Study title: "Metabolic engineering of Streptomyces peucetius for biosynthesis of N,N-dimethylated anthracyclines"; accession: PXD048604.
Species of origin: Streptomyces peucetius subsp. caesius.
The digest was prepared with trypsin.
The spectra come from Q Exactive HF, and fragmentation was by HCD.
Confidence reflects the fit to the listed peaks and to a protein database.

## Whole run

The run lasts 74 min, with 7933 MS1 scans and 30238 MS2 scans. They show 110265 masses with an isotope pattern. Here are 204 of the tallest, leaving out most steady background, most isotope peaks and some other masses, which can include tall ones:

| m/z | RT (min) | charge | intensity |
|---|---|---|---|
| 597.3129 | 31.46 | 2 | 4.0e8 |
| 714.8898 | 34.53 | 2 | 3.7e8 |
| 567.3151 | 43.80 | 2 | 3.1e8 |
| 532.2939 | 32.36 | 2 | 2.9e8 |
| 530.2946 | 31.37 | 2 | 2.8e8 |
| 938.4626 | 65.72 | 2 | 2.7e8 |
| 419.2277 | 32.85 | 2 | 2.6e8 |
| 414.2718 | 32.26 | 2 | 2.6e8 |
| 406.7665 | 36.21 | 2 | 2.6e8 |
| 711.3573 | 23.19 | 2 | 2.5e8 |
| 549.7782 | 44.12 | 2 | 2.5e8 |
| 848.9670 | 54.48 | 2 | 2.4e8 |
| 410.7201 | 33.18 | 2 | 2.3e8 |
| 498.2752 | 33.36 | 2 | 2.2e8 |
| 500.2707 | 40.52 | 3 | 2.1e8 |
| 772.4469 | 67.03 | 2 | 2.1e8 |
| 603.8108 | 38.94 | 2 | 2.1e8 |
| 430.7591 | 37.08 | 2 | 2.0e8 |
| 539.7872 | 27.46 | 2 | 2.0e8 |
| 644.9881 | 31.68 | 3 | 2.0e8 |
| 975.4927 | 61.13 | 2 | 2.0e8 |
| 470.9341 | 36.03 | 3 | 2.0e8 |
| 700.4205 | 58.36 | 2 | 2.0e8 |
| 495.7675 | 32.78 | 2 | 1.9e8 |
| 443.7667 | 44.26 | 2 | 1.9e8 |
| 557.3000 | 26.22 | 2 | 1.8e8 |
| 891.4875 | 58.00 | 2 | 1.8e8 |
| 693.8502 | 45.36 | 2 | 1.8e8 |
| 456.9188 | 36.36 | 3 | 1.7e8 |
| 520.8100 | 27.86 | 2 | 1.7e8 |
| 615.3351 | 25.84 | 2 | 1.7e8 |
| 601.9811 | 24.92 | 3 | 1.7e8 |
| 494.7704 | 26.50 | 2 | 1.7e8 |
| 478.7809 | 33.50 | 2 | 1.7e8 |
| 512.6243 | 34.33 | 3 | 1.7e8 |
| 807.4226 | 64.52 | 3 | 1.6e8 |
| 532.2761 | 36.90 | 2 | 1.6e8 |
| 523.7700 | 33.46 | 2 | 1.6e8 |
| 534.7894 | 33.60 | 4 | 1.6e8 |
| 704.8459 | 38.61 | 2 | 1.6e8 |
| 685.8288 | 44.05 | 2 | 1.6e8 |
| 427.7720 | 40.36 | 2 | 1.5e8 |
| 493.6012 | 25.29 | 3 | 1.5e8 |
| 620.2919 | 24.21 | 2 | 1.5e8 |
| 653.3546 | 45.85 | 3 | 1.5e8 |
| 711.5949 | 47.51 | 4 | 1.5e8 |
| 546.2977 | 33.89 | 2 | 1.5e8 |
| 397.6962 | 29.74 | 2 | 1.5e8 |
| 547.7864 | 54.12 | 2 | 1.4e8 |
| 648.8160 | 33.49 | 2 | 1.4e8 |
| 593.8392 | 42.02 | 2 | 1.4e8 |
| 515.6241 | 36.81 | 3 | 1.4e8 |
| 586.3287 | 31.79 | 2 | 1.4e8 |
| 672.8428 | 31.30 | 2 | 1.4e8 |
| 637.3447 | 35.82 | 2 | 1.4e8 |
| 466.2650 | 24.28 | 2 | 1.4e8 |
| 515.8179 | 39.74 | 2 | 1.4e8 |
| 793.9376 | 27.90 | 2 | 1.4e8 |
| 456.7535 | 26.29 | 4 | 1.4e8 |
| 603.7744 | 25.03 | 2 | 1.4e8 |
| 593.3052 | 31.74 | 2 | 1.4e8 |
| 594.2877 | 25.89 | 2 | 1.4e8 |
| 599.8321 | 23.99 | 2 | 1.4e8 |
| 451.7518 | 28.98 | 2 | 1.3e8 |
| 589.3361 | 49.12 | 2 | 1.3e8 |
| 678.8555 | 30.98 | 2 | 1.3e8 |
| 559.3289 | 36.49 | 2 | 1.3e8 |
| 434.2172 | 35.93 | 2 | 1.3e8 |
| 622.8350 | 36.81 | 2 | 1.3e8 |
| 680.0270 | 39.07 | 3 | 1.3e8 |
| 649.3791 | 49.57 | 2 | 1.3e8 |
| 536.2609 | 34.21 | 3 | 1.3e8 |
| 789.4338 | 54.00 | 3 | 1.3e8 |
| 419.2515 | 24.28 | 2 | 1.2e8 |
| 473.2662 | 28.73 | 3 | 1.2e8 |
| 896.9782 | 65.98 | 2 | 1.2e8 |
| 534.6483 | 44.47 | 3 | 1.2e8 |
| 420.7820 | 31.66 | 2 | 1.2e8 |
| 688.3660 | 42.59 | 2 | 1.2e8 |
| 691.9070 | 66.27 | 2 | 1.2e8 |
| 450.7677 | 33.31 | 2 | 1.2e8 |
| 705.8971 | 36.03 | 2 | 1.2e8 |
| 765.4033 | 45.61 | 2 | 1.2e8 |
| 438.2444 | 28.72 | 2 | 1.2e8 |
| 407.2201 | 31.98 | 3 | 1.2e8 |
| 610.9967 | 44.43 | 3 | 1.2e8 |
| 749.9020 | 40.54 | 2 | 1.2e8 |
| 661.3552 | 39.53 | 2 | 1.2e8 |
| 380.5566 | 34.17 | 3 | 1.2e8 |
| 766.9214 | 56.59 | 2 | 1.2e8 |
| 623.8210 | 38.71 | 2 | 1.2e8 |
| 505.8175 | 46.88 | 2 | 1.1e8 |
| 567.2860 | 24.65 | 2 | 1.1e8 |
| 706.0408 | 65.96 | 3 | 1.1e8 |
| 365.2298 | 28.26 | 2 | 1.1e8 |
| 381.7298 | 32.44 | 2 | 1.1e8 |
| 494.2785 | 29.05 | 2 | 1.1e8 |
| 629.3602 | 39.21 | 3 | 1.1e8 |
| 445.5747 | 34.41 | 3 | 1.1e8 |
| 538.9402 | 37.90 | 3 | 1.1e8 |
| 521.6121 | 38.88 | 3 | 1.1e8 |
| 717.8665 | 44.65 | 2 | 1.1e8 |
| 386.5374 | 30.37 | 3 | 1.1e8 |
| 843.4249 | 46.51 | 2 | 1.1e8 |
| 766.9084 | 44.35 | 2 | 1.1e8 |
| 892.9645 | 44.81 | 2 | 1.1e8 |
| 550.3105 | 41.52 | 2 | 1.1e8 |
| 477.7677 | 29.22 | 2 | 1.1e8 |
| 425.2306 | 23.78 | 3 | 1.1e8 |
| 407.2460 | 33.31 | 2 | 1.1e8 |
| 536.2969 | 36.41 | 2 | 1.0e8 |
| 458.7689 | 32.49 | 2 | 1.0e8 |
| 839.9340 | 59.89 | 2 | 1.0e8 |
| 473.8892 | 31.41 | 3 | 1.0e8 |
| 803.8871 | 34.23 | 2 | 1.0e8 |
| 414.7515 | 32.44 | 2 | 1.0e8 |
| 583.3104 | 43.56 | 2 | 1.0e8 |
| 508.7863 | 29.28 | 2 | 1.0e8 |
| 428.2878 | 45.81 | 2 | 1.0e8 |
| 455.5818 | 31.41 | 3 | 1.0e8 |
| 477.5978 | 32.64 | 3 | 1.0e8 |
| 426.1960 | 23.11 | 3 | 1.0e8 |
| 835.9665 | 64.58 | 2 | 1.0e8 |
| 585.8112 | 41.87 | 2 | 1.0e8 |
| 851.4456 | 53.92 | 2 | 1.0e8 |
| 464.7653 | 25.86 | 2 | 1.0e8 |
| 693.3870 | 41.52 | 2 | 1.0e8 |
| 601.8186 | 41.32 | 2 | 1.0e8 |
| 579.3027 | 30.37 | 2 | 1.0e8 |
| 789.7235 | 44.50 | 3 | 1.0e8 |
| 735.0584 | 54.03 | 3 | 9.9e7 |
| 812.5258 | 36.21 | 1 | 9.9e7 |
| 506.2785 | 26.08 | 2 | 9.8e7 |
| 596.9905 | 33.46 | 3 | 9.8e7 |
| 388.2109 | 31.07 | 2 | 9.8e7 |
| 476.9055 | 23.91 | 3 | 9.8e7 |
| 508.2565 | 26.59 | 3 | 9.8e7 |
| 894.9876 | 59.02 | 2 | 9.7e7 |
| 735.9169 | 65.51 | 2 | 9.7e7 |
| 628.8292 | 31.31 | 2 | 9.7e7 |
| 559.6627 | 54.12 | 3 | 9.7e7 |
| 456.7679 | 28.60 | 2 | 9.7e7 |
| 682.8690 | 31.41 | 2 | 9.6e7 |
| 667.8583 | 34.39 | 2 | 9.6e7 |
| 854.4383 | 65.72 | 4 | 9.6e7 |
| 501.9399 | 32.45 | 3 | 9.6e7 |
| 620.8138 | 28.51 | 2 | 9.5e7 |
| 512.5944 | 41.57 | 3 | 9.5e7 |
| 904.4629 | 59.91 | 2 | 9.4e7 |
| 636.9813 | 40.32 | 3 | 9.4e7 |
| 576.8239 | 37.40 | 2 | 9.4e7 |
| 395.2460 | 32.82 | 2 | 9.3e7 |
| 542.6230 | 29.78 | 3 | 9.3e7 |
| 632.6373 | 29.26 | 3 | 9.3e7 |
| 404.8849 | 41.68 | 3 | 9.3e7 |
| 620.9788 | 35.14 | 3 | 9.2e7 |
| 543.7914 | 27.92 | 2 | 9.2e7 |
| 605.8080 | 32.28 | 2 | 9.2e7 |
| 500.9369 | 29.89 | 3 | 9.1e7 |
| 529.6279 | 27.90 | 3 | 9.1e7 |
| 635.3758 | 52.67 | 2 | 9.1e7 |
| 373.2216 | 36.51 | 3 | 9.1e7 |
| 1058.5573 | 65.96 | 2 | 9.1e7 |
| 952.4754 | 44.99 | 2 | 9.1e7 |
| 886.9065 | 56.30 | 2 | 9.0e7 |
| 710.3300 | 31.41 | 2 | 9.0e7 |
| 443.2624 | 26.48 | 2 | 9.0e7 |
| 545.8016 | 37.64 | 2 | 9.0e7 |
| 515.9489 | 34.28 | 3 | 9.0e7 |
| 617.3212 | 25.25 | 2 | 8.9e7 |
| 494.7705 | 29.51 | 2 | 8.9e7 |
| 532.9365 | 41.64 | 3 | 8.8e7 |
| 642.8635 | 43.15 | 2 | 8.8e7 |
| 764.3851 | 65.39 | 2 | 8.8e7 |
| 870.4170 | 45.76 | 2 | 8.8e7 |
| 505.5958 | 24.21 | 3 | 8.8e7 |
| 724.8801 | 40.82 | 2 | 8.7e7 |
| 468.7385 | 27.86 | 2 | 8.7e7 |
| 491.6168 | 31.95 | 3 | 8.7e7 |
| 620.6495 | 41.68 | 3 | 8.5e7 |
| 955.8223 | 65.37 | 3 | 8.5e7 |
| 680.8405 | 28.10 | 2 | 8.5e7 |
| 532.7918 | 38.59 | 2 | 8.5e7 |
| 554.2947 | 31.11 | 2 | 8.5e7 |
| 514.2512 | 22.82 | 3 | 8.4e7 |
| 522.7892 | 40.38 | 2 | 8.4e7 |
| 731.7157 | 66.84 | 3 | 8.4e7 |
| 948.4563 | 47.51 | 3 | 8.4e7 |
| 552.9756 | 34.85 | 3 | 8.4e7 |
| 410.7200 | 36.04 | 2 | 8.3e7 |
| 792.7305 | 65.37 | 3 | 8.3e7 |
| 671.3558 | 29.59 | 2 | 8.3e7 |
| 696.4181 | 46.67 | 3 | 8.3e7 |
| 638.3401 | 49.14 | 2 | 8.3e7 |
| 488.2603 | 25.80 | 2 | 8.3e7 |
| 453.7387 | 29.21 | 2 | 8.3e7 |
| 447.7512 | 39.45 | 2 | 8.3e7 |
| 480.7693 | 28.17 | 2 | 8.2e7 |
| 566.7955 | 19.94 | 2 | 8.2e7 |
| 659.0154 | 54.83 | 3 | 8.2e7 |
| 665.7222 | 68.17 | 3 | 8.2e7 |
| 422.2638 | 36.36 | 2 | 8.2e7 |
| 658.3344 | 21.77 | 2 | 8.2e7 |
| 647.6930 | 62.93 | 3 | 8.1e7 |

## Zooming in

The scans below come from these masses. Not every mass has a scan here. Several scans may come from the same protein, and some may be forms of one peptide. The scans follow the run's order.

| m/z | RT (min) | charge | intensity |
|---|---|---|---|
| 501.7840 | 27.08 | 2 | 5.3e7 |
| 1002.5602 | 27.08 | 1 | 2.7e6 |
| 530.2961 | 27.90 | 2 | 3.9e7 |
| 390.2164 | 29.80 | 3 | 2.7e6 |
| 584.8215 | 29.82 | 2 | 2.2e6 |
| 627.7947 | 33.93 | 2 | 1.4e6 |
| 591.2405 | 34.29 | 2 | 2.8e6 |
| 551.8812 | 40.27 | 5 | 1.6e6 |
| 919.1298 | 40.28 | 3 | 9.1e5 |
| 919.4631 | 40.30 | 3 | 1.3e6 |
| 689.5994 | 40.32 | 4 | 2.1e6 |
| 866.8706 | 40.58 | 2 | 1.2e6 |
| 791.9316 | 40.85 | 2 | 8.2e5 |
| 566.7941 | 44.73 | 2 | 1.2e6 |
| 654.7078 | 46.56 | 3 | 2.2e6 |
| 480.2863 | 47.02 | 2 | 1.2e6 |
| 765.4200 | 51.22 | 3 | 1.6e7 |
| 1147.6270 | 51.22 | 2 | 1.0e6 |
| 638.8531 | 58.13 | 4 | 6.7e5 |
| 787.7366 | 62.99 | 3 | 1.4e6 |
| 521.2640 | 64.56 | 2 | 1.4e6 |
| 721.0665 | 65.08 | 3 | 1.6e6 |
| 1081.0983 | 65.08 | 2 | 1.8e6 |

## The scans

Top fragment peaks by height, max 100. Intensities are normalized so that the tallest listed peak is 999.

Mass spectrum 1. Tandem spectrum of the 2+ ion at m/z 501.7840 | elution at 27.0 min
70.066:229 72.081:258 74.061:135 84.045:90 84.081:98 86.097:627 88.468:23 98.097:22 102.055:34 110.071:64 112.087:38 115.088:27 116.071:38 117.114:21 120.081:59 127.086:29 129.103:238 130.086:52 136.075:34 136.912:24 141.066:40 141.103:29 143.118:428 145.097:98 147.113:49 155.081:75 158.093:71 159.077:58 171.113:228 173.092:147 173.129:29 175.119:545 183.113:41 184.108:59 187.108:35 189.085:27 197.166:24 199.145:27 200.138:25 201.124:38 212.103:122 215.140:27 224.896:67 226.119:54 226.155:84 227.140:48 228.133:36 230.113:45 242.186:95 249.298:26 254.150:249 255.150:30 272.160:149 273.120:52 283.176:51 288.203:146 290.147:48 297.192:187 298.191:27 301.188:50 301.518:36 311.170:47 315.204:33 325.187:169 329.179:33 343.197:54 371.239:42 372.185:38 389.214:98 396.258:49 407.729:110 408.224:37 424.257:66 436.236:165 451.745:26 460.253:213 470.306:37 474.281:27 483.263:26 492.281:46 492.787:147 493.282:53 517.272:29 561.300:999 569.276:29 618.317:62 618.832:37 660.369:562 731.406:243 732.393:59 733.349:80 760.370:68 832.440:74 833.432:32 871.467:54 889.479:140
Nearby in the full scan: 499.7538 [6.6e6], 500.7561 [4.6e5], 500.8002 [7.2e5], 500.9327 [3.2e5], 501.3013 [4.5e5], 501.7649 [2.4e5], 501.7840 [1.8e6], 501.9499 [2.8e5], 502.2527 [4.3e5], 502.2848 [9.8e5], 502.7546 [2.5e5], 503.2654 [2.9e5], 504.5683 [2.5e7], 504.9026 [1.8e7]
Peak identities:
y1 +R: 175.119
y2 +D: 290.147
y3 +V: 389.214
y4 +A: 460.253
y5 +T: 561.300
y6 +V: 660.369
y7 +A: 731.406
y9 +GT: 889.479
b2 +LG: 171.113
b3 +T: 272.160
b4 +A: 343.197
y1-NH3: 158.093
y2-NH3: 273.120
y3-NH3: 372.185
y8-H2O++: 407.729
y9-H2O: 871.467
y9-H2O++: 436.236
b3-H2O: 254.150
b4-H2O: 325.187
b5-H2O: 424.257
a2: 143.118
a4: 315.204
internal GT-H2O: 141.066
internal TA-CO: 145.097
internal TA-H2O: 155.081
internal GT: 159.077
internal TA: 173.092
internal VT-CO: 173.129
internal VT-H2O: 183.113
internal VT: 201.124
internal GTA-H2O: 212.103
internal GTA: 230.113
imm. V: 72.081
imm. T: 74.061
imm. L/I: 86.097
imm. R-NH3: 112.087
Best hit: LGTAVTAVDR
Conf.: very high, 99%
Not ruled out: -

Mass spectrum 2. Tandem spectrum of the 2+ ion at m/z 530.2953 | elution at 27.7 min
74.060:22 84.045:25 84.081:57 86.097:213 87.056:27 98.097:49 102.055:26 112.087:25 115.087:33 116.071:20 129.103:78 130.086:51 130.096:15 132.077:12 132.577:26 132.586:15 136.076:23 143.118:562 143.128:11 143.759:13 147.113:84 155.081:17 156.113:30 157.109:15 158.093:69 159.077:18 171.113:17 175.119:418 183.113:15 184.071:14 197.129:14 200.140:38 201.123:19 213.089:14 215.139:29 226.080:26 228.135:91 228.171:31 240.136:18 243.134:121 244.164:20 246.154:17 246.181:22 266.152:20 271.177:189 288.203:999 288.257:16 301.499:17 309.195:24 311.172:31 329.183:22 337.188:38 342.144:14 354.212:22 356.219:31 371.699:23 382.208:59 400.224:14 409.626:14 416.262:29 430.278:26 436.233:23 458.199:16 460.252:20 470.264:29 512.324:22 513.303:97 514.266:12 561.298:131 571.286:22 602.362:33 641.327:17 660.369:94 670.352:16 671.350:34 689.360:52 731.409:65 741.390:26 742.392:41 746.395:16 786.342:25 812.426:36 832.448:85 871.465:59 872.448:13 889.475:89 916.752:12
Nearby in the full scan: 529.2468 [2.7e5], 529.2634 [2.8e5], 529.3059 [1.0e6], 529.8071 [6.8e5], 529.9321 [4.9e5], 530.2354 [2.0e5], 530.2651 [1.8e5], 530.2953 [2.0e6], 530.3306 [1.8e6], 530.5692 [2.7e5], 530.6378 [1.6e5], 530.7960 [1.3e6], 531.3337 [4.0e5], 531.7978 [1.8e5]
Against scan 1, this peptide measures about 57.02 Da heavier. Shared peaks include that scan's y1, y4, y5, y6, y7 and y9. Moved by the same mass: scan 1's b2 to 228.135, b3 to 329.183, b4 to 400.224.
Peak identities:
y1 +R: 175.119
y4 +AVD: 460.252
y5 +T: 561.298
y6 +V: 660.369
y7 +A: 731.409
y8 +T: 832.448
y9 +G: 889.475
b1 +(cam)-L: 171.113
b2 +G: 228.135
b3 +T: 329.183
b4 +A: 400.224
y1-H2O: 157.109
y1-NH3: 158.093
y9-H2O: 871.465
y9-NH3: 872.448
y9-H2O++: 436.233
b3-H2O: 311.172
b4-H2O: 382.208
a1: 143.118
a2: 200.140
internal GT: 159.077
internal VT-H2O: 183.113
internal VT: 201.123
imm. T: 74.060
imm. L/I: 86.097
imm. R-NH3: 112.087
Best hit: (cam)-LGTAVTAVDR
Conf.: high, 85%
Not ruled out: -

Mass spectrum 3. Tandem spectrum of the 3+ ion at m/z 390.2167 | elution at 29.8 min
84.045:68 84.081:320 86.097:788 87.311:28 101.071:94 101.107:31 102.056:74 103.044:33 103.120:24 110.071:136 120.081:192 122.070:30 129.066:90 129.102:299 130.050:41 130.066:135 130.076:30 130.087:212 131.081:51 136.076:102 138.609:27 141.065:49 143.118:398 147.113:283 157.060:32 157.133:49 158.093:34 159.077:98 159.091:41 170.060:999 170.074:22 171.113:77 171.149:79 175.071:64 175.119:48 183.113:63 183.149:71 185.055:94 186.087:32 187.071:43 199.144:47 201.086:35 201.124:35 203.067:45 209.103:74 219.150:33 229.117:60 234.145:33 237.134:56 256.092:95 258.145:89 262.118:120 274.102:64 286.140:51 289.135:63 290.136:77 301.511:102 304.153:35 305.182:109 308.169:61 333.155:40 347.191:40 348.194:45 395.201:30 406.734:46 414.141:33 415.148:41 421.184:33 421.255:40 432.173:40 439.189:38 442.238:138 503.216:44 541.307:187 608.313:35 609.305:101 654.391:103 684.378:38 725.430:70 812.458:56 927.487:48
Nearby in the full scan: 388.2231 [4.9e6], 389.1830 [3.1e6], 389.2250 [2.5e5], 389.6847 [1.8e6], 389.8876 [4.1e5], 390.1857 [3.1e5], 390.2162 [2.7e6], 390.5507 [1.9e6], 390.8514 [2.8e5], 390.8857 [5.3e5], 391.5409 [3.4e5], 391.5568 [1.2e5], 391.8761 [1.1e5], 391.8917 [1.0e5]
Peak identities:
y1 +K: 147.113
y2 +S: 234.145
y3 +A: 305.182
y4 +H: 442.238
y5 +V: 541.307
y6 +I: 654.391
y7 +A: 725.430
y8 +S: 812.458
y8++: 406.734
y9 +D: 927.487
b2 +AG: 129.066
y1-H2O: 129.102
y1-NH3: 130.087
a2: 101.071
internal DSA-H2O: 256.092
internal DSA: 274.102
internal GLD: 286.140
internal VHA: 308.169
internal VHAS: 395.201
internal AIVH: 421.255
imm. K-NH3: 84.081
imm. L/I: 86.097
imm. K: 101.107
imm. H: 110.071
Best hit: AGLDSAIVHASK
Conf.: very high, 99%
Not ruled out: -

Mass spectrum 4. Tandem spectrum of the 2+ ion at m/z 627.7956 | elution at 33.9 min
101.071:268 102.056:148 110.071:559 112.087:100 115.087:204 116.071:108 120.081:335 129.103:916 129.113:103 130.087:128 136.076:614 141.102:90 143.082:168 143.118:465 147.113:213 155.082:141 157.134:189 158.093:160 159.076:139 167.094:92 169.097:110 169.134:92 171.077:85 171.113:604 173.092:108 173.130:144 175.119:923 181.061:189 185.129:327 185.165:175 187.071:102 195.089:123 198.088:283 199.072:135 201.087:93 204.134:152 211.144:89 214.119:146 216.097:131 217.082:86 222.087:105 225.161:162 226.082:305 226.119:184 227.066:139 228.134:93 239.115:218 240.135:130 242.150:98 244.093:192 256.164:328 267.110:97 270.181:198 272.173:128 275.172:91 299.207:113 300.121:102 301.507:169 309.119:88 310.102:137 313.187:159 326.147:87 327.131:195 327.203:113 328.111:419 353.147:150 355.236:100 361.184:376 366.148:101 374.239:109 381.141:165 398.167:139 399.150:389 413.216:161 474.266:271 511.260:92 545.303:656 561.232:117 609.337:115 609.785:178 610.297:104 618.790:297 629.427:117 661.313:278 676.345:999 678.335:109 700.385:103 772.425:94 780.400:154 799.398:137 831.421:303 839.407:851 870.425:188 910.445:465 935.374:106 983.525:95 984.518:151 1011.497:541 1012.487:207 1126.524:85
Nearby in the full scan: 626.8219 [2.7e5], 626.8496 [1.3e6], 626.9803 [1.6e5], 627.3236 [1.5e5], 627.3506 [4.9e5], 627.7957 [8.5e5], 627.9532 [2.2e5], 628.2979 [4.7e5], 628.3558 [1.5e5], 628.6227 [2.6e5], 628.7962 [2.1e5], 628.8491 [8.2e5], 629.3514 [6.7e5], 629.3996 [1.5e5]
Peak identities:
y1 +R: 175.119
y3 +GE: 361.184
y4 +I: 474.266
y5 +A: 545.303
y6 +M: 676.345
y7 +Y: 839.407
y8 +A: 910.445
y9 +T: 1011.497
y10 +D: 1126.524
b2 +QD: 244.093
y1-NH3: 158.093
b2-H2O: 226.082
b2-NH3: 227.066
b3-H2O: 327.131
b3-NH3: 328.111
b4-H2O: 398.167
b4-NH3: 399.150
b5-H2O: 561.232
a1: 101.071
a2: 216.097
parent-H2O++: 618.790
internal AIG: 242.150
internal AYM: 366.148
imm. E: 102.056
imm. R-NH3: 112.087
imm. R: 129.113
imm. Y: 136.076
Best hit: QDTAYMAIGER
Conf.: very high, 99%
Not ruled out: -

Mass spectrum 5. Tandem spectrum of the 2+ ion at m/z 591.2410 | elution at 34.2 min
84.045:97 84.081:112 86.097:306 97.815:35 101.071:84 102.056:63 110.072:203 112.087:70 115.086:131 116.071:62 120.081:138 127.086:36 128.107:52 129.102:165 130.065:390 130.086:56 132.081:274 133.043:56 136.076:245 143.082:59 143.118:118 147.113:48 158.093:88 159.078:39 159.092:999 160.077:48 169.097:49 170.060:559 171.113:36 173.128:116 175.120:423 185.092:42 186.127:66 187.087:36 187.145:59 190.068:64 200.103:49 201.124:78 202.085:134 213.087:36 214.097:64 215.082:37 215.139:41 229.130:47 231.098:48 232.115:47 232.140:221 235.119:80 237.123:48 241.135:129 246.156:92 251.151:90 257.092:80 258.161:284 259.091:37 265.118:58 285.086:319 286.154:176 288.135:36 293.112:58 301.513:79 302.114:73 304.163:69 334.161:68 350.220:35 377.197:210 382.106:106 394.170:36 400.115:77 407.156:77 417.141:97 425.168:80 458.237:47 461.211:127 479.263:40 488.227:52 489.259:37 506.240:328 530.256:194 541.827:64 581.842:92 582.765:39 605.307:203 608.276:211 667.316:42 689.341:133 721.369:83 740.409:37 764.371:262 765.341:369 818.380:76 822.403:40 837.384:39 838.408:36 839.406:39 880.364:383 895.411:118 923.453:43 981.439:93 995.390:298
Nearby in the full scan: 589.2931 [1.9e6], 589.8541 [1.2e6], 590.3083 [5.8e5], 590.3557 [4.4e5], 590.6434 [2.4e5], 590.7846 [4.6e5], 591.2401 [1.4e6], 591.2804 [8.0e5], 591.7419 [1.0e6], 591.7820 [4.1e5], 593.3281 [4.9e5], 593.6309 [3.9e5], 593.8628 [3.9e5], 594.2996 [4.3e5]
Peak identities:
y1 +R: 175.120
y2 +A: 246.156
y3 +M: 377.197
y4 +E: 506.240
y5 +V: 605.307
y6 +C(cam): 765.341
y7 +D: 880.364
y8 +D: 995.390
b2 +WD: 302.114
b3 +D: 417.141
y1-NH3: 158.093
y2-NH3: 229.130
y4-H2O: 488.227
imm. E-H2O: 84.045
imm. E: 102.056
imm. R-NH3: 112.087
imm. C(cam): 133.043
imm. W: 159.092
Best hit: WDDC(cam)VEMAR
Conf.: very high, 99%
Not ruled out: -

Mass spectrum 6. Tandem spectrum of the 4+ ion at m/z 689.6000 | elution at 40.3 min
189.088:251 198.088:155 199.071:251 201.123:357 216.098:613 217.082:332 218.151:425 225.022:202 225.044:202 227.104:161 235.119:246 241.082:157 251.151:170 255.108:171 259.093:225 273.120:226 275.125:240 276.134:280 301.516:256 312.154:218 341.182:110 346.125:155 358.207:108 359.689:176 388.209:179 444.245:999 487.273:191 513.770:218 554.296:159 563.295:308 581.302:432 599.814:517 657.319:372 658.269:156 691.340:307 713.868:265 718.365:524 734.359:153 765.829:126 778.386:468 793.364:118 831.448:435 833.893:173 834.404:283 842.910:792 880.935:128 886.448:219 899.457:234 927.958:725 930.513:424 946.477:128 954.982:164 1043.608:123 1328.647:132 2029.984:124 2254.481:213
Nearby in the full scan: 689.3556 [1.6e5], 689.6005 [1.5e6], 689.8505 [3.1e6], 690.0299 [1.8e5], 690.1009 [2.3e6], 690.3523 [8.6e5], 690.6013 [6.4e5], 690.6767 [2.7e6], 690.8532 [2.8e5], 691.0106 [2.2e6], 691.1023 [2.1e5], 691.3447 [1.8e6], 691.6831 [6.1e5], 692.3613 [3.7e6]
Peak identities:
y2 +AK: 218.151
y4 +PE: 444.245
y5 +H: 581.302
y6 +H: 718.365
y6++: 359.689
y7 +I: 831.448
y8 +V: 930.513
y9 +I: 1043.608
y16++: 886.448
y17++ +H: 954.982
b2 +LS: 201.123
y5-H2O: 563.295
y17-NH3++: 946.477
b3-H2O: 312.154
internal SEE: 346.125
internal IHH: 388.209
internal PEQSTD: 658.269
Best hit: LSEEFQLHPEQSTDAIVIHHPEAK
Conf.: high, 90%
Not ruled out: -

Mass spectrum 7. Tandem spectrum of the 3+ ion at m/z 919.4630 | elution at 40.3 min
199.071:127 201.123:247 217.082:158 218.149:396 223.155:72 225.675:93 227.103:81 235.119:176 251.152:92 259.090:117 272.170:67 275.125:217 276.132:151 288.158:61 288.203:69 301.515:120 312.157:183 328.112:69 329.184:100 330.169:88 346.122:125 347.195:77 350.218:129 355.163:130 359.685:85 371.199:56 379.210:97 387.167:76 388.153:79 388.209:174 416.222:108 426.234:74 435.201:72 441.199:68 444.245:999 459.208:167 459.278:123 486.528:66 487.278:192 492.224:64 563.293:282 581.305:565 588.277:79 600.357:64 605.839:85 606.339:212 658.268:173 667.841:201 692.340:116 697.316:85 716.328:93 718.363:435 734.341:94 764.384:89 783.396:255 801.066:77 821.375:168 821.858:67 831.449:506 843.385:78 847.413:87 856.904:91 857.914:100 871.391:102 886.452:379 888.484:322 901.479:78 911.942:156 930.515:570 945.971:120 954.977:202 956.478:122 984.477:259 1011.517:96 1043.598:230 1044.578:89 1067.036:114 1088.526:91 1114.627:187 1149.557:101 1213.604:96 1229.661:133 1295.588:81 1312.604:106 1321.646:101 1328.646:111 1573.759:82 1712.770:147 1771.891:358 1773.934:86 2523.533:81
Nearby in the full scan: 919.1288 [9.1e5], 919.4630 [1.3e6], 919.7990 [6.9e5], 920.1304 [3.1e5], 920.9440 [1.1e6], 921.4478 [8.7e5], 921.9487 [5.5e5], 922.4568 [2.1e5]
Peak identities:
y2 +AK: 218.149
y3 +E: 347.195
y4 +P: 444.245
y5 +H: 581.305
y6 +H: 718.363
y6++: 359.685
y7 +I: 831.449
y7++: 416.222
y8 +V: 930.515
y9 +I: 1043.598
y10 +A: 1114.627
y11 +D: 1229.661
y16: 1771.891
y16++: 886.452
y17++ +H: 954.977
y18++ +L: 1011.517
y21++ +EFQ: 1213.604
y23++ +SE: 1321.646
b2 +LS: 201.123
b3 +E: 330.169
b4 +E: 459.208
b6 +FQ: 734.341
b7 +L: 847.413
b8 +H: 984.477
b14++: 821.375
b15 +A: 1712.770
b15++: 856.904
y3-H2O: 329.184
y4-H2O: 426.234
y5-H2O: 563.293
y11-H2O++: 606.339
y17-H2O++: 945.971
y19-NH3++: 1067.036
b3-H2O: 312.157
b4-H2O: 441.199
b6-H2O: 716.328
a8: 956.478
internal SE-H2O: 199.071
internal SE: 217.082
internal LH-CO: 223.155
internal PE: 227.103
internal HP: 235.119
internal LH: 251.152
internal EE: 259.090
internal HH: 275.125
internal FQ: 276.132
internal SEE-H2O: 328.112
internal SEE: 346.122
internal VIH: 350.218
internal PEQ: 355.163
internal QLH: 379.210
internal IHH: 388.209
internal HPEA: 435.201
internal VIHH: 487.278
internal PEQSTD: 658.268
Best hit: LSEEFQLHPEQSTDAIVIHHPEAK picked at isotope +1
Conf.: very high, 99%
Not ruled out: -

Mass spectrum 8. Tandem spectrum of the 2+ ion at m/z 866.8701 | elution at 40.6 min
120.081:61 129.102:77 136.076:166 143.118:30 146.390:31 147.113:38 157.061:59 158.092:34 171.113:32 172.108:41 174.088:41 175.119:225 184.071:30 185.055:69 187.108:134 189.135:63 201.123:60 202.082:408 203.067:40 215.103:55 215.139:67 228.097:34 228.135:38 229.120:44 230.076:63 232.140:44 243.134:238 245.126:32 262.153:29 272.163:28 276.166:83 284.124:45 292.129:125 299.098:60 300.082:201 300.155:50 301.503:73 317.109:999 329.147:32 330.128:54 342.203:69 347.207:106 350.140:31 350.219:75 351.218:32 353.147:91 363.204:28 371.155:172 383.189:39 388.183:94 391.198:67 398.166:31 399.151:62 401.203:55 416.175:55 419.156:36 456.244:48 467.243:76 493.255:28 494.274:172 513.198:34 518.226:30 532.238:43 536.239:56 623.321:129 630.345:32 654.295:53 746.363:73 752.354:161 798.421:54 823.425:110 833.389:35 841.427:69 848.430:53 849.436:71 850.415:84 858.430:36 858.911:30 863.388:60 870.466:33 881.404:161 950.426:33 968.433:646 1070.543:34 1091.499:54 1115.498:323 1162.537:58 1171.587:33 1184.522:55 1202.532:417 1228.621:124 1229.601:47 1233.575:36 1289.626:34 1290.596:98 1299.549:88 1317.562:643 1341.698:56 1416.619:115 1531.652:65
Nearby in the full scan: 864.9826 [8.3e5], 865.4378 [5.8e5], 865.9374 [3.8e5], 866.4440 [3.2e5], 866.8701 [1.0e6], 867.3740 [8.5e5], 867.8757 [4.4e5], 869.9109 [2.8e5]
Peak identities:
y1 +R: 175.119
y2 +T: 276.166
y3 +A: 347.207
y4 +F: 494.274
y5 +E: 623.321
y6 +E: 752.354
y7 +E: 881.404
y8 +S: 968.433
y9 +F: 1115.498
y10 +S: 1202.532
y11 +D: 1317.562
y12 +V: 1416.619
y13 +D: 1531.652
b2 +SN: 202.082
b3 +D: 317.109
b4 +V: 416.175
y1-NH3: 158.092
y7-H2O: 863.388
y8-H2O: 950.426
y10-H2O: 1184.522
y11-H2O: 1299.549
b2-H2O: 184.071
b2-NH3: 185.055
b3-H2O: 299.098
b3-NH3: 300.082
b4-H2O: 398.166
b4-NH3: 399.151
b5-H2O: 513.198
a2: 174.088
a4: 388.183
internal DV-CO: 187.108
internal DS: 203.067
internal DV: 215.103
internal ND: 230.076
internal NDV: 329.147
internal DVD: 330.128
imm. F: 120.081
Best hit: SNDVDSFSEEEFATR
Conf.: very high, 99%
Not ruled out: -

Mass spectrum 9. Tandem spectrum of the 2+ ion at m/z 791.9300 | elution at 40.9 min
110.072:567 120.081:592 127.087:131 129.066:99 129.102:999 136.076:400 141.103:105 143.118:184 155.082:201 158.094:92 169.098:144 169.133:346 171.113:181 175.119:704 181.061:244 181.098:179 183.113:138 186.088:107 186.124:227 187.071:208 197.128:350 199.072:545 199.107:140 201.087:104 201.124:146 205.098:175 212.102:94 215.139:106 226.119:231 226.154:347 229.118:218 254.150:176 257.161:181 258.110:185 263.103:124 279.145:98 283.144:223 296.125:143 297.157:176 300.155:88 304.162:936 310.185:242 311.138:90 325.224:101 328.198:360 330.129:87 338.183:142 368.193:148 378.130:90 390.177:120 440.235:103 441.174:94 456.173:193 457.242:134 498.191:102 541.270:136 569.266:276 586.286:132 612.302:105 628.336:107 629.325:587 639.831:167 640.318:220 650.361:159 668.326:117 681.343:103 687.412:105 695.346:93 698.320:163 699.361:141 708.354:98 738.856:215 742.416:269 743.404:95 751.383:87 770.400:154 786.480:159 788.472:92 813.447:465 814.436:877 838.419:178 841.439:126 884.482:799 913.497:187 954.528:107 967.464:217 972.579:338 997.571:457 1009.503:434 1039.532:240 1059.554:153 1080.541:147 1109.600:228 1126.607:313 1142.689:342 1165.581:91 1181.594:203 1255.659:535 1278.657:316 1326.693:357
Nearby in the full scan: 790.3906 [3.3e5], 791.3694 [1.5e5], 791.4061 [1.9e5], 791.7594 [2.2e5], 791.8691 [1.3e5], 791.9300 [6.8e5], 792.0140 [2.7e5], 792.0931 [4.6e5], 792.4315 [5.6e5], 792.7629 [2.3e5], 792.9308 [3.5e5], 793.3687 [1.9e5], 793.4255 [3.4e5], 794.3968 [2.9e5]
Peak identities:
y1 +R: 175.119
y2 +E: 304.162
y5 +PLD: 629.325
y6 +L: 742.416
y7 +A: 813.447
y8 +A: 884.482
y9 +L: 997.571
y10 +E: 1126.607
y11 +E: 1255.659
y11++: 628.336
y12 +A: 1326.693
b2 +AG: 129.066
b3 +K: 257.161
b4 +A: 328.198
b5 +E: 457.242
b6 +E: 586.286
b7 +L: 699.361
b8 +A: 770.400
b9 +A: 841.439
b10 +L: 954.528
y1-NH3: 158.094
y5-NH3: 612.302
y10-NH3: 1109.600
b4-H2O: 310.185
b6-NH3: 569.266
internal AEE: 330.129
Best hit: AGKAEELAALPLDER
Conf.: very high, 99%
Not ruled out: -

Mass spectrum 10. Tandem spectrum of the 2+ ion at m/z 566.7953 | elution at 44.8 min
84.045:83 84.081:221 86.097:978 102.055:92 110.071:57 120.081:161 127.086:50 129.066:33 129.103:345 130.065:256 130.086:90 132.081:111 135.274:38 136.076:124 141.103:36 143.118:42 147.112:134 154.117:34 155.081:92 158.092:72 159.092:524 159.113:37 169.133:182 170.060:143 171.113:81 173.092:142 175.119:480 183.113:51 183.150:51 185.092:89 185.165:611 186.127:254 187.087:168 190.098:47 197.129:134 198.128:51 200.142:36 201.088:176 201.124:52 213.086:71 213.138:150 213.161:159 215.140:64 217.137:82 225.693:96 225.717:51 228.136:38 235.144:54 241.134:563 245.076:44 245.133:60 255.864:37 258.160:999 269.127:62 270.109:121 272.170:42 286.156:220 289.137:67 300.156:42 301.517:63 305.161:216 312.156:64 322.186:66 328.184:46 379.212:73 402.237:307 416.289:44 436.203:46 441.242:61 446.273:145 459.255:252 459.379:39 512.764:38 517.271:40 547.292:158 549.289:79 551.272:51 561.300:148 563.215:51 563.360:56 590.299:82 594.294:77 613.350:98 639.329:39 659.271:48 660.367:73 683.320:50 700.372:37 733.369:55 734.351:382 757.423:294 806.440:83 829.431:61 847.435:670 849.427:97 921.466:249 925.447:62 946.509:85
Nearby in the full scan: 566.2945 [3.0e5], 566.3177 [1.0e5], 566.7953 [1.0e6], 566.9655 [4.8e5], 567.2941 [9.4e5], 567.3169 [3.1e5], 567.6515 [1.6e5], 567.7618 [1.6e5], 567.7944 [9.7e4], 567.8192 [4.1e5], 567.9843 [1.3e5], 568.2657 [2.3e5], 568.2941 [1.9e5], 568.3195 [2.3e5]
Peak identities:
y1 +K: 147.112
y4 +PGT: 402.237
y5 +G: 459.255
y6 +M: 590.299
y8 +GS: 734.351
y9 +L: 847.435
y10 +V: 946.509
b2 +WV: 286.156
y1-H2O: 129.103
y1-NH3: 130.086
y5-H2O: 441.242
y9-H2O: 829.431
a2: 258.160
imm. K-NH3: 84.081
imm. L/I: 86.097
imm. W: 159.092
Best hit: WVLGSMGPGTK
Conf.: very high, 99%
Not ruled out: -
Probable second peptide in the scan: IGDGKVWSVPVDTAVR (3+), giving b2 171.113, y1 175.119, y4 446.273, y5 561.300, y6 660.367, y7 757.423

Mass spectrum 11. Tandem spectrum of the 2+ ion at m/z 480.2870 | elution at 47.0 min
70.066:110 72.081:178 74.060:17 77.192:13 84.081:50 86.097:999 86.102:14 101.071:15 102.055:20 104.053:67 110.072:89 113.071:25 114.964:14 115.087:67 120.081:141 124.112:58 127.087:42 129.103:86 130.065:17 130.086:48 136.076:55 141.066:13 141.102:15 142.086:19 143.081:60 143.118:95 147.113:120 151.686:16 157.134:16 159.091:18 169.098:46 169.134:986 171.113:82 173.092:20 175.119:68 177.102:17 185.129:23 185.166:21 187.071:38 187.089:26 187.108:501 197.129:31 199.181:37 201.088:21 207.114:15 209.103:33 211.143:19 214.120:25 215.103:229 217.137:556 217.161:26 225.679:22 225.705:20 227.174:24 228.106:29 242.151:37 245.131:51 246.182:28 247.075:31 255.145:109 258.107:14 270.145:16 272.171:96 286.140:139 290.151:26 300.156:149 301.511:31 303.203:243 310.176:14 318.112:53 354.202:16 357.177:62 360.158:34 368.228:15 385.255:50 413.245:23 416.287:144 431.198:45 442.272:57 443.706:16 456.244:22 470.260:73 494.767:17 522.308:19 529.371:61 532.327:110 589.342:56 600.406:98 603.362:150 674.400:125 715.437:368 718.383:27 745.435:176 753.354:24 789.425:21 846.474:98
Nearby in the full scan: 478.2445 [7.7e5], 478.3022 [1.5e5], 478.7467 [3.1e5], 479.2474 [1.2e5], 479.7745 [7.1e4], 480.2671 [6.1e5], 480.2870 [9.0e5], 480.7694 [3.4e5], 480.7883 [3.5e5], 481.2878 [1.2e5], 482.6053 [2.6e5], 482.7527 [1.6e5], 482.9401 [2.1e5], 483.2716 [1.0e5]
Peak identities:
y1 +K: 147.113
y2 +V: 246.182
y3 +G: 303.203
y4 +I: 416.287
y5 +L: 529.371
y6 +A: 600.406
y7 +D: 715.437
y8 +M: 846.474
b2 +LM: 245.131
b3 +D: 360.158
b4 +A: 431.198
y1-H2O: 129.103
y1-NH3: 130.086
a2: 217.137
internal DAL: 300.156
internal MDA: 318.112
imm. V: 72.081
imm. K-NH3: 84.081
imm. L/I: 86.097
imm. M: 104.053
Best hit: LMDALIGVK
Conf.: very high, 99%
Not ruled out: -

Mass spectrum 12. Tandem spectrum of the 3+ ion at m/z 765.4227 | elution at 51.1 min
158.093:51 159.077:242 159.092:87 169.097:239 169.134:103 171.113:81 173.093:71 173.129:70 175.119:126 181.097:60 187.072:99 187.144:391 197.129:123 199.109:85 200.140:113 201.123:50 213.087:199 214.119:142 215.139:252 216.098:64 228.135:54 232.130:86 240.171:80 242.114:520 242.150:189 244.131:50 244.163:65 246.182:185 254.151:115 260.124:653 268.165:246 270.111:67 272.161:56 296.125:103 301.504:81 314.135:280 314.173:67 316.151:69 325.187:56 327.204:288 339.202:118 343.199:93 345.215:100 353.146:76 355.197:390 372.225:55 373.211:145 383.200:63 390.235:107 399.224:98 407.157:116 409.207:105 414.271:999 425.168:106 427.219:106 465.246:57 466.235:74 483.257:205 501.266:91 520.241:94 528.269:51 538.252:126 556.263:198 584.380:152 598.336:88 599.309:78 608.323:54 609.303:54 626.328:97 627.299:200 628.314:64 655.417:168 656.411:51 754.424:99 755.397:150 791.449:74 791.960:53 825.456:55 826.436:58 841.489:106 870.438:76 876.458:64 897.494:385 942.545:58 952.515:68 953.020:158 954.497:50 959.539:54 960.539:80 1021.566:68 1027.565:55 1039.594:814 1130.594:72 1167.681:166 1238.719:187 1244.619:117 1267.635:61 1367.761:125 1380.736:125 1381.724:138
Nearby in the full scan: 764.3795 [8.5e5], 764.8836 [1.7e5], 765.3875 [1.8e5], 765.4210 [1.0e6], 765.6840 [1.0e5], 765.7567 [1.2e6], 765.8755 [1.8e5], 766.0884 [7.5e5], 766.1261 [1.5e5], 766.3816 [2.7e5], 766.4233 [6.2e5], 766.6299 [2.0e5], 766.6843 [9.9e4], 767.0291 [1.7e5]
Peak identities:
y2 +VK: 246.182
y4 +PA: 414.271
y6 +GL: 584.380
y7 +A: 655.417
y8 +W: 841.489
y9 +T: 942.545
y10 +P: 1039.594
y11 +K: 1167.681
y12 +A: 1238.719
y13 +E: 1367.761
y15++ +TL: 791.449
y17++ +PD: 897.494
b2 +TG: 159.077
b3 +T: 260.124
b4 +L: 373.211
b5 +Q: 501.266
y10-H2O: 1021.566
y18-H2O++: 952.515
y18-NH3++: 953.020
b3-H2O: 242.114
b4-H2O: 355.197
b5-H2O: 483.257
a3: 232.130
a4: 345.215
internal PA: 169.097
internal GL: 171.113
internal PT-H2O: 181.097
internal TL-CO: 187.144
internal TL-H2O: 197.129
internal PT: 199.109
internal AK: 200.140
internal PD: 213.087
internal TL: 215.139
internal LQ: 242.150
internal GTL-H2O: 254.151
internal GLP: 268.165
internal GTL: 272.161
internal PDT-H2O: 296.125
internal PDT: 314.135
internal LEA: 314.173
internal TLQ-H2O: 325.187
internal KPT: 327.204
internal LQP: 339.202
internal TLQ: 343.199
internal PDTL: 427.219
internal PDTLE: 556.263
internal PTWAGL: 626.328
internal PDTLEA: 627.299
imm. W: 159.092
Best hit: TGTLQPDTLEAKPTWAGLPAVK
Conf.: very high, 99%
Not ruled out: -

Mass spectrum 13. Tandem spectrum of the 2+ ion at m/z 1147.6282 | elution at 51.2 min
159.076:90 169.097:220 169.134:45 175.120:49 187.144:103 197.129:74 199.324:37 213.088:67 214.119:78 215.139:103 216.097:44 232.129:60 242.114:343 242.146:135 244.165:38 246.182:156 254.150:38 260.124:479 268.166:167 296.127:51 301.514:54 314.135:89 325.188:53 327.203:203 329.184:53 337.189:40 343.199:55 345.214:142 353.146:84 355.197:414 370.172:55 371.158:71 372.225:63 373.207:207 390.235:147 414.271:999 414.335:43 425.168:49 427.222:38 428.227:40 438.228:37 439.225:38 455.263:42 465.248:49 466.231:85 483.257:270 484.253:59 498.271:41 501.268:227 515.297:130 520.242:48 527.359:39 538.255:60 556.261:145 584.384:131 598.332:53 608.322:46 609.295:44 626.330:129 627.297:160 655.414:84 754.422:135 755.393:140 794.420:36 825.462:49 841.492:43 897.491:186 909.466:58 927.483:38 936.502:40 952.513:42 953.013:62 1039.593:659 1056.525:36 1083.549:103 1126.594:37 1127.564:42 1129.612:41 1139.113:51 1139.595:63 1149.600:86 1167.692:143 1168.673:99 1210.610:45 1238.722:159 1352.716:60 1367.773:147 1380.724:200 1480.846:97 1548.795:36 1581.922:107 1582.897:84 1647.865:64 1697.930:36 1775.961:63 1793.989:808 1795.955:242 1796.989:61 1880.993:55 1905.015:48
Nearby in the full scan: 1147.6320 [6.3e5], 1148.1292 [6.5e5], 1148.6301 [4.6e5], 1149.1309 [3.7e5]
The same neutral mass as scan 12, at another charge and at about the same time. Recurring here: that scan's y6, y7, y8, y10, y11, y12, y13 and y17++.
Peak identities:
y2 +VK: 246.182
y4 +PA: 414.271
y5 +L: 527.359
y6 +G: 584.384
y7 +A: 655.414
y8 +W: 841.492
y10 +PT: 1039.593
y11 +K: 1167.692
y12 +A: 1238.722
y13 +E: 1367.773
y14 +L: 1480.846
y15 +T: 1581.922
y17 +PD: 1793.989
y17++: 897.491
b2 +TG: 159.076
b3 +T: 260.124
b4 +L: 373.207
b5 +Q: 501.268
b9: 927.483
b10 +E: 1056.525
b11 +A: 1127.564
b13 +KP: 1352.716
b18: 1880.993
y17-H2O: 1775.961
y18-NH3: 1905.015
y18-H2O++: 952.513
y18-NH3++: 953.013
b3-H2O: 242.114
b4-H2O: 355.197
b5-H2O: 483.257
b9-H2O: 909.466
a3: 232.129
a4: 345.214
parent-NH3++: 1139.113
internal PA: 169.097
internal TL-CO: 187.144
internal TL-H2O: 197.129
internal PD: 213.088
internal TL: 215.139
internal GLP: 268.166
internal PDT-H2O: 296.127
internal PDT: 314.135
internal TLQ-H2O: 325.188
internal KPT: 327.203
internal EAK: 329.184
internal TLQ: 343.199
internal PDTL: 427.222
internal WAGL: 428.227
internal PDTLE: 556.261
internal PTWAGL: 626.330
internal PDTLEA: 627.297
Best hit: TGTLQPDTLEAKPTWAGLPAVK
Conf.: very high, 99%
Not ruled out: -

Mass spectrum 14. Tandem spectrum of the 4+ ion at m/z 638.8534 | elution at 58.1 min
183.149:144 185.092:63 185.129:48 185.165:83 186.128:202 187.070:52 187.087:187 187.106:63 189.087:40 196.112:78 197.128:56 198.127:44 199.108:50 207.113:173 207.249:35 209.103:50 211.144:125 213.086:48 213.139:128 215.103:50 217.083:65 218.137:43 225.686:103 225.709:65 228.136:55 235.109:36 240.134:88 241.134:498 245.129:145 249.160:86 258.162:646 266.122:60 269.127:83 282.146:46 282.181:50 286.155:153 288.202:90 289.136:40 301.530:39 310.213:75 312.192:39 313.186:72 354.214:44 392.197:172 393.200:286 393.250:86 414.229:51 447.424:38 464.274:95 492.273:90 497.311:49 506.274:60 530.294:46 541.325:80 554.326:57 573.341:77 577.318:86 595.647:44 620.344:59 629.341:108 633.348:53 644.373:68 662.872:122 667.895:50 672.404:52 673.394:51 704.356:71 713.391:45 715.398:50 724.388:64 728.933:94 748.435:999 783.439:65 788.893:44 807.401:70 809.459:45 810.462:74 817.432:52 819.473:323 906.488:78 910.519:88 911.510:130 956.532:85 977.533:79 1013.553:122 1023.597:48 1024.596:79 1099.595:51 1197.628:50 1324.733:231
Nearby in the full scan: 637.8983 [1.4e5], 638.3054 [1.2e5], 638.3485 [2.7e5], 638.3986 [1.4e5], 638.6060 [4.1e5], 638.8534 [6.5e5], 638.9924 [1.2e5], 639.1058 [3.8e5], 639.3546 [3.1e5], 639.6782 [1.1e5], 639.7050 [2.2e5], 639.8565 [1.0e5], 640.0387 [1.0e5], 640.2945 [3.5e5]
Peak identities:
y2 +LR: 288.202
y6: 748.435
y7 +A: 819.473
y8 +H: 956.532
y9 +G: 1013.553
y12++ +PTL: 662.872
b2 +WV: 286.155
a2: 258.162
internal GHA: 266.122
internal LPT: 312.192
internal PGTKL: 497.311
internal PTLGH: 506.274
Best hit: WVLGSMGPGTKLPTLGHAPYTVLR picked at isotope +1
Conf.: high, 90%
Not ruled out: -

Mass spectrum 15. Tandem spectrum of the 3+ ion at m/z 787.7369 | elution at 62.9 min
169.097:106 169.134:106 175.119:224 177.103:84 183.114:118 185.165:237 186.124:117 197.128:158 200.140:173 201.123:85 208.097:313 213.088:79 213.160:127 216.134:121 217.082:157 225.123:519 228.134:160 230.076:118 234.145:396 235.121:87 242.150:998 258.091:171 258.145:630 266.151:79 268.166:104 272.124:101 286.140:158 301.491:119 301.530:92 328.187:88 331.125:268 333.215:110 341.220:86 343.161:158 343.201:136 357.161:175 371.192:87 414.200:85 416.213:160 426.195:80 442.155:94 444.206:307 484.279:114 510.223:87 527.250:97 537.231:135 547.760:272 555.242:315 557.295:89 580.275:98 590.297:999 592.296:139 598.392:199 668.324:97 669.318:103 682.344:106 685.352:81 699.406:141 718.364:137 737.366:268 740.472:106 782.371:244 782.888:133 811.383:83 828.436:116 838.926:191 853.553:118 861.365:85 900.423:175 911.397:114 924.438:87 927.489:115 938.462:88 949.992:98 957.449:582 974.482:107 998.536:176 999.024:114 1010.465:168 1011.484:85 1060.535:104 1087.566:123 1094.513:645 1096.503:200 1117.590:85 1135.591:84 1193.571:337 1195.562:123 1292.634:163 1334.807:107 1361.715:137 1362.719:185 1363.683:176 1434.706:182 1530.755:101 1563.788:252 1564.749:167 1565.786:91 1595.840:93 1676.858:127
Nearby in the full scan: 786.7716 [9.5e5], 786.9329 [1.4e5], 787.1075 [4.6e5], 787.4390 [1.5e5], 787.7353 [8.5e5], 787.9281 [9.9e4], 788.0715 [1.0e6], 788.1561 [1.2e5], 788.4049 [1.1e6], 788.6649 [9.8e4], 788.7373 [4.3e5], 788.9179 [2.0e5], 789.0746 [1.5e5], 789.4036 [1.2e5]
Peak identities:
y2 +SK: 234.145
y3 +V: 333.215
y5 +PC(cam): 590.297
y6 +F: 737.366
y7 +Y: 900.423
y8 +G: 957.449
y9 +H: 1094.513
y9++: 547.760
y10 +V: 1193.571
y11 +V: 1292.634
y12 +A: 1363.683
y12++: 682.344
y13 +A: 1434.706
y14 +E: 1563.788
y14++: 782.371
y15 +L: 1676.858
y15++: 838.926
y19++: 1060.535
b2 +LQ: 242.150
b3 +T: 343.201
b6 +DNL: 685.352
b8 +LE: 927.489
y2-H2O: 216.134
b2-NH3: 225.123
b5-NH3: 555.242
b6-NH3: 668.324
internal NL-CO: 200.140
internal TD: 217.082
internal NL: 228.134
internal DN: 230.076
internal PC(cam): 258.091
internal EAA: 272.124
internal TDN: 331.125
internal NLL: 341.220
internal DNL: 343.161
internal PC(cam)V: 357.161
internal EAAV: 371.192
internal TDNL: 444.206
Best hit: LQTDNLLEAAVVHGYFPC(cam)VSK
Conf.: very high, 99%
Not ruled out: -

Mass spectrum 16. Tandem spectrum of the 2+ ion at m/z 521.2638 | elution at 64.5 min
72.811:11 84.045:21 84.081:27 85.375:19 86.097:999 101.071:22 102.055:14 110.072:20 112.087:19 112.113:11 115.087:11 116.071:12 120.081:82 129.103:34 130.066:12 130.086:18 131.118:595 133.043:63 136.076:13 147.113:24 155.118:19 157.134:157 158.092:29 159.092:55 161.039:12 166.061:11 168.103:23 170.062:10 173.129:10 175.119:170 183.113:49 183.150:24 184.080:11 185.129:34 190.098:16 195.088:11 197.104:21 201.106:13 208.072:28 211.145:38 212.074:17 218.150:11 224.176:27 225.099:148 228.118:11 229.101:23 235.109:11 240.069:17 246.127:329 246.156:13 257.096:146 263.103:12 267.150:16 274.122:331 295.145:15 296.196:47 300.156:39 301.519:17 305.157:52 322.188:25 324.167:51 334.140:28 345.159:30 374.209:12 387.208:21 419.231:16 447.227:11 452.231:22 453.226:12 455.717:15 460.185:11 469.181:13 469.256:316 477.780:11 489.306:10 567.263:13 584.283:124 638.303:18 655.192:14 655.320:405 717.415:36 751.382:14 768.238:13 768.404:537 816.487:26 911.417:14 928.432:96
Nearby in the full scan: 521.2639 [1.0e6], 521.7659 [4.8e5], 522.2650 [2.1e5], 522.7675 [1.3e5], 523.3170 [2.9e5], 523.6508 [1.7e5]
Peak identities:
y1 +R: 175.119
y2 +F: 322.188
y3 +F: 469.256
y4 +D: 584.283
y5 +A: 655.320
y6 +L: 768.404
y7 +C(cam): 928.432
b2 +LC(cam): 274.122
b3 +L: 387.208
y1-NH3: 158.092
y3-NH3: 452.231
y6-NH3: 751.382
y7-NH3: 911.417
y7-H2O++: 455.717
a2: 246.127
internal LA-CO: 157.134
internal LA: 185.129
internal DF-CO: 235.109
internal DF: 263.103
internal FF-CO: 267.150
internal FF: 295.145
internal LAD: 300.156
internal ADF: 334.140
internal C(cam)LA: 345.159
internal LADF: 447.227
internal C(cam)LAD: 460.185
imm. L/I: 86.097
imm. R-NH3: 112.087
imm. F: 120.081
imm. C(cam): 133.043
Best hit: LC(cam)LADFFR
Conf.: very high, 99%
Not ruled out: -

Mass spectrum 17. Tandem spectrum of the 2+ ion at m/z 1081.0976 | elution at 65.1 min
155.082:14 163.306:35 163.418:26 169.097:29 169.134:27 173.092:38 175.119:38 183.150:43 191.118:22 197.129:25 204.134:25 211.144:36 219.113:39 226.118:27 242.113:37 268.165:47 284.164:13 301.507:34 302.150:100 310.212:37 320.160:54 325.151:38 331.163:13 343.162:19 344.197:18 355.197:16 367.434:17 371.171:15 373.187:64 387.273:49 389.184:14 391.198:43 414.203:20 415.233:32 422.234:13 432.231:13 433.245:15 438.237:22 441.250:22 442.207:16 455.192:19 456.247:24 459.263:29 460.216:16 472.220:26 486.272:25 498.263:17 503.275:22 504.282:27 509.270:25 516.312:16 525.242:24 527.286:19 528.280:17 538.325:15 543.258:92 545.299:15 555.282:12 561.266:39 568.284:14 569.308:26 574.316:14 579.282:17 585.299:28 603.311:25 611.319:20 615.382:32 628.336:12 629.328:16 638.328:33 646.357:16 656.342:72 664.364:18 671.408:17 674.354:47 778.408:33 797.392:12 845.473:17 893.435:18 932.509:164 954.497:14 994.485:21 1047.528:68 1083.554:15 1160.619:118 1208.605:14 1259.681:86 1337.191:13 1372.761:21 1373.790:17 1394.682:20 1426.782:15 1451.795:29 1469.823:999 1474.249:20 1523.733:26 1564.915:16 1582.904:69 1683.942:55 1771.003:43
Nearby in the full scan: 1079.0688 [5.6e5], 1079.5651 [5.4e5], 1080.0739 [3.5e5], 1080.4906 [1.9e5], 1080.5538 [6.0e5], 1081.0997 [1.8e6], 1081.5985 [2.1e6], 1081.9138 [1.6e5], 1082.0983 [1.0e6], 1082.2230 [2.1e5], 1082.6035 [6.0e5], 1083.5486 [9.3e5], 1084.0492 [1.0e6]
Peak identities:
y1 +R: 175.119
y3 +VI: 387.273
y4 +E: 516.312
y5 +V: 615.382
y7 +TE: 845.473
y8 +S: 932.509
y9 +D: 1047.528
y10 +L: 1160.619
y11 +V: 1259.681
y12 +I: 1372.761
y13 +P: 1469.823
y14 +L: 1582.904
y15 +T: 1683.942
y16 +S: 1771.003
b2 +FA: 219.113
b3 +T: 320.160
b4 +A: 391.198
b6 +ST: 579.282
y13-H2O: 1451.795
y14-H2O: 1564.915
b3-H2O: 302.150
b4-H2O: 373.187
b5-H2O: 460.216
b6-H2O: 561.266
b7-H2O: 674.354
a2: 191.118
internal AT-H2O: 155.082
internal AT: 173.092
internal LP-CO: 183.150
internal LP: 211.144
internal PIV: 310.212
internal ATAS: 331.163
internal PIVLD: 538.325
Best hit: FATASTLPIVLDSTEVEVIR
Conf.: very high, 99%
Not ruled out: -

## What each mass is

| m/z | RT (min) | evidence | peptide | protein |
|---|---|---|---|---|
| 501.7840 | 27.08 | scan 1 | LGTAVTAVDR | - |
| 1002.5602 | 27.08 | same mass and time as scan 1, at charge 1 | LGTAVTAVDR | - |
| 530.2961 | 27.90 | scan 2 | (cam)-LGTAVTAVDR | - |
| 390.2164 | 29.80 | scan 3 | AGLDSAIVHASK | metH |
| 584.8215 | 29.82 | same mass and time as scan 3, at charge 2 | AGLDSAIVHASK | metH |
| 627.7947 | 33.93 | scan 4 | QDTAYMAIGER | metH |
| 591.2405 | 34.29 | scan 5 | WDDC(cam)VEMAR | metH |
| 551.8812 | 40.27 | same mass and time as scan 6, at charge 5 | LSEEFQLHPEQSTDAIVIHHPEAK | metH |
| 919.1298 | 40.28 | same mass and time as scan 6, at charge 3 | LSEEFQLHPEQSTDAIVIHHPEAK | metH |
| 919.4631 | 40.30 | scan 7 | LSEEFQLHPEQSTDAIVIHHPEAK picked at isotope +1 | metH |
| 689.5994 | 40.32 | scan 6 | LSEEFQLHPEQSTDAIVIHHPEAK | metH |
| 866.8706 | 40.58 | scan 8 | SNDVDSFSEEEFATR | - |
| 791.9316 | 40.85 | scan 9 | AGKAEELAALPLDER | metH |
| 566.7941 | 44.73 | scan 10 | WVLGSMGPGTK | metH |
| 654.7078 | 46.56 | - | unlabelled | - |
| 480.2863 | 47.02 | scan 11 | LMDALIGVK | metH |
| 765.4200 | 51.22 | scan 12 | TGTLQPDTLEAKPTWAGLPAVK | - |
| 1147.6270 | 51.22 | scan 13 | TGTLQPDTLEAKPTWAGLPAVK | - |
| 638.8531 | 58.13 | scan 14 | WVLGSMGPGTKLPTLGHAPYTVLR picked at isotope +1 | metH |
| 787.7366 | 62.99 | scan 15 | LQTDNLLEAAVVHGYFPC(cam)VSK | metH |
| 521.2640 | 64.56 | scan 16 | LC(cam)LADFFR | metH |
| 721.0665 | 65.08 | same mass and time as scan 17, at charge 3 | FATASTLPIVLDSTEVEVIR | metH |
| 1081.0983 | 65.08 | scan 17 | FATASTLPIVLDSTEVEVIR | metH |

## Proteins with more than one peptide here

- Scans 3, 4, 5, 6, 7, 9, 10, 11, 14, 15, 16 and 17: 11 peptides of Methionine synthase (metH, A0ABY6I2M6). These scans cover residues 128-151, 345-355, 373-381, 413-432, 581-592, 639-653, 856-864, 972-992, 1020-1027 and 1142-1165 of its 1170 residues.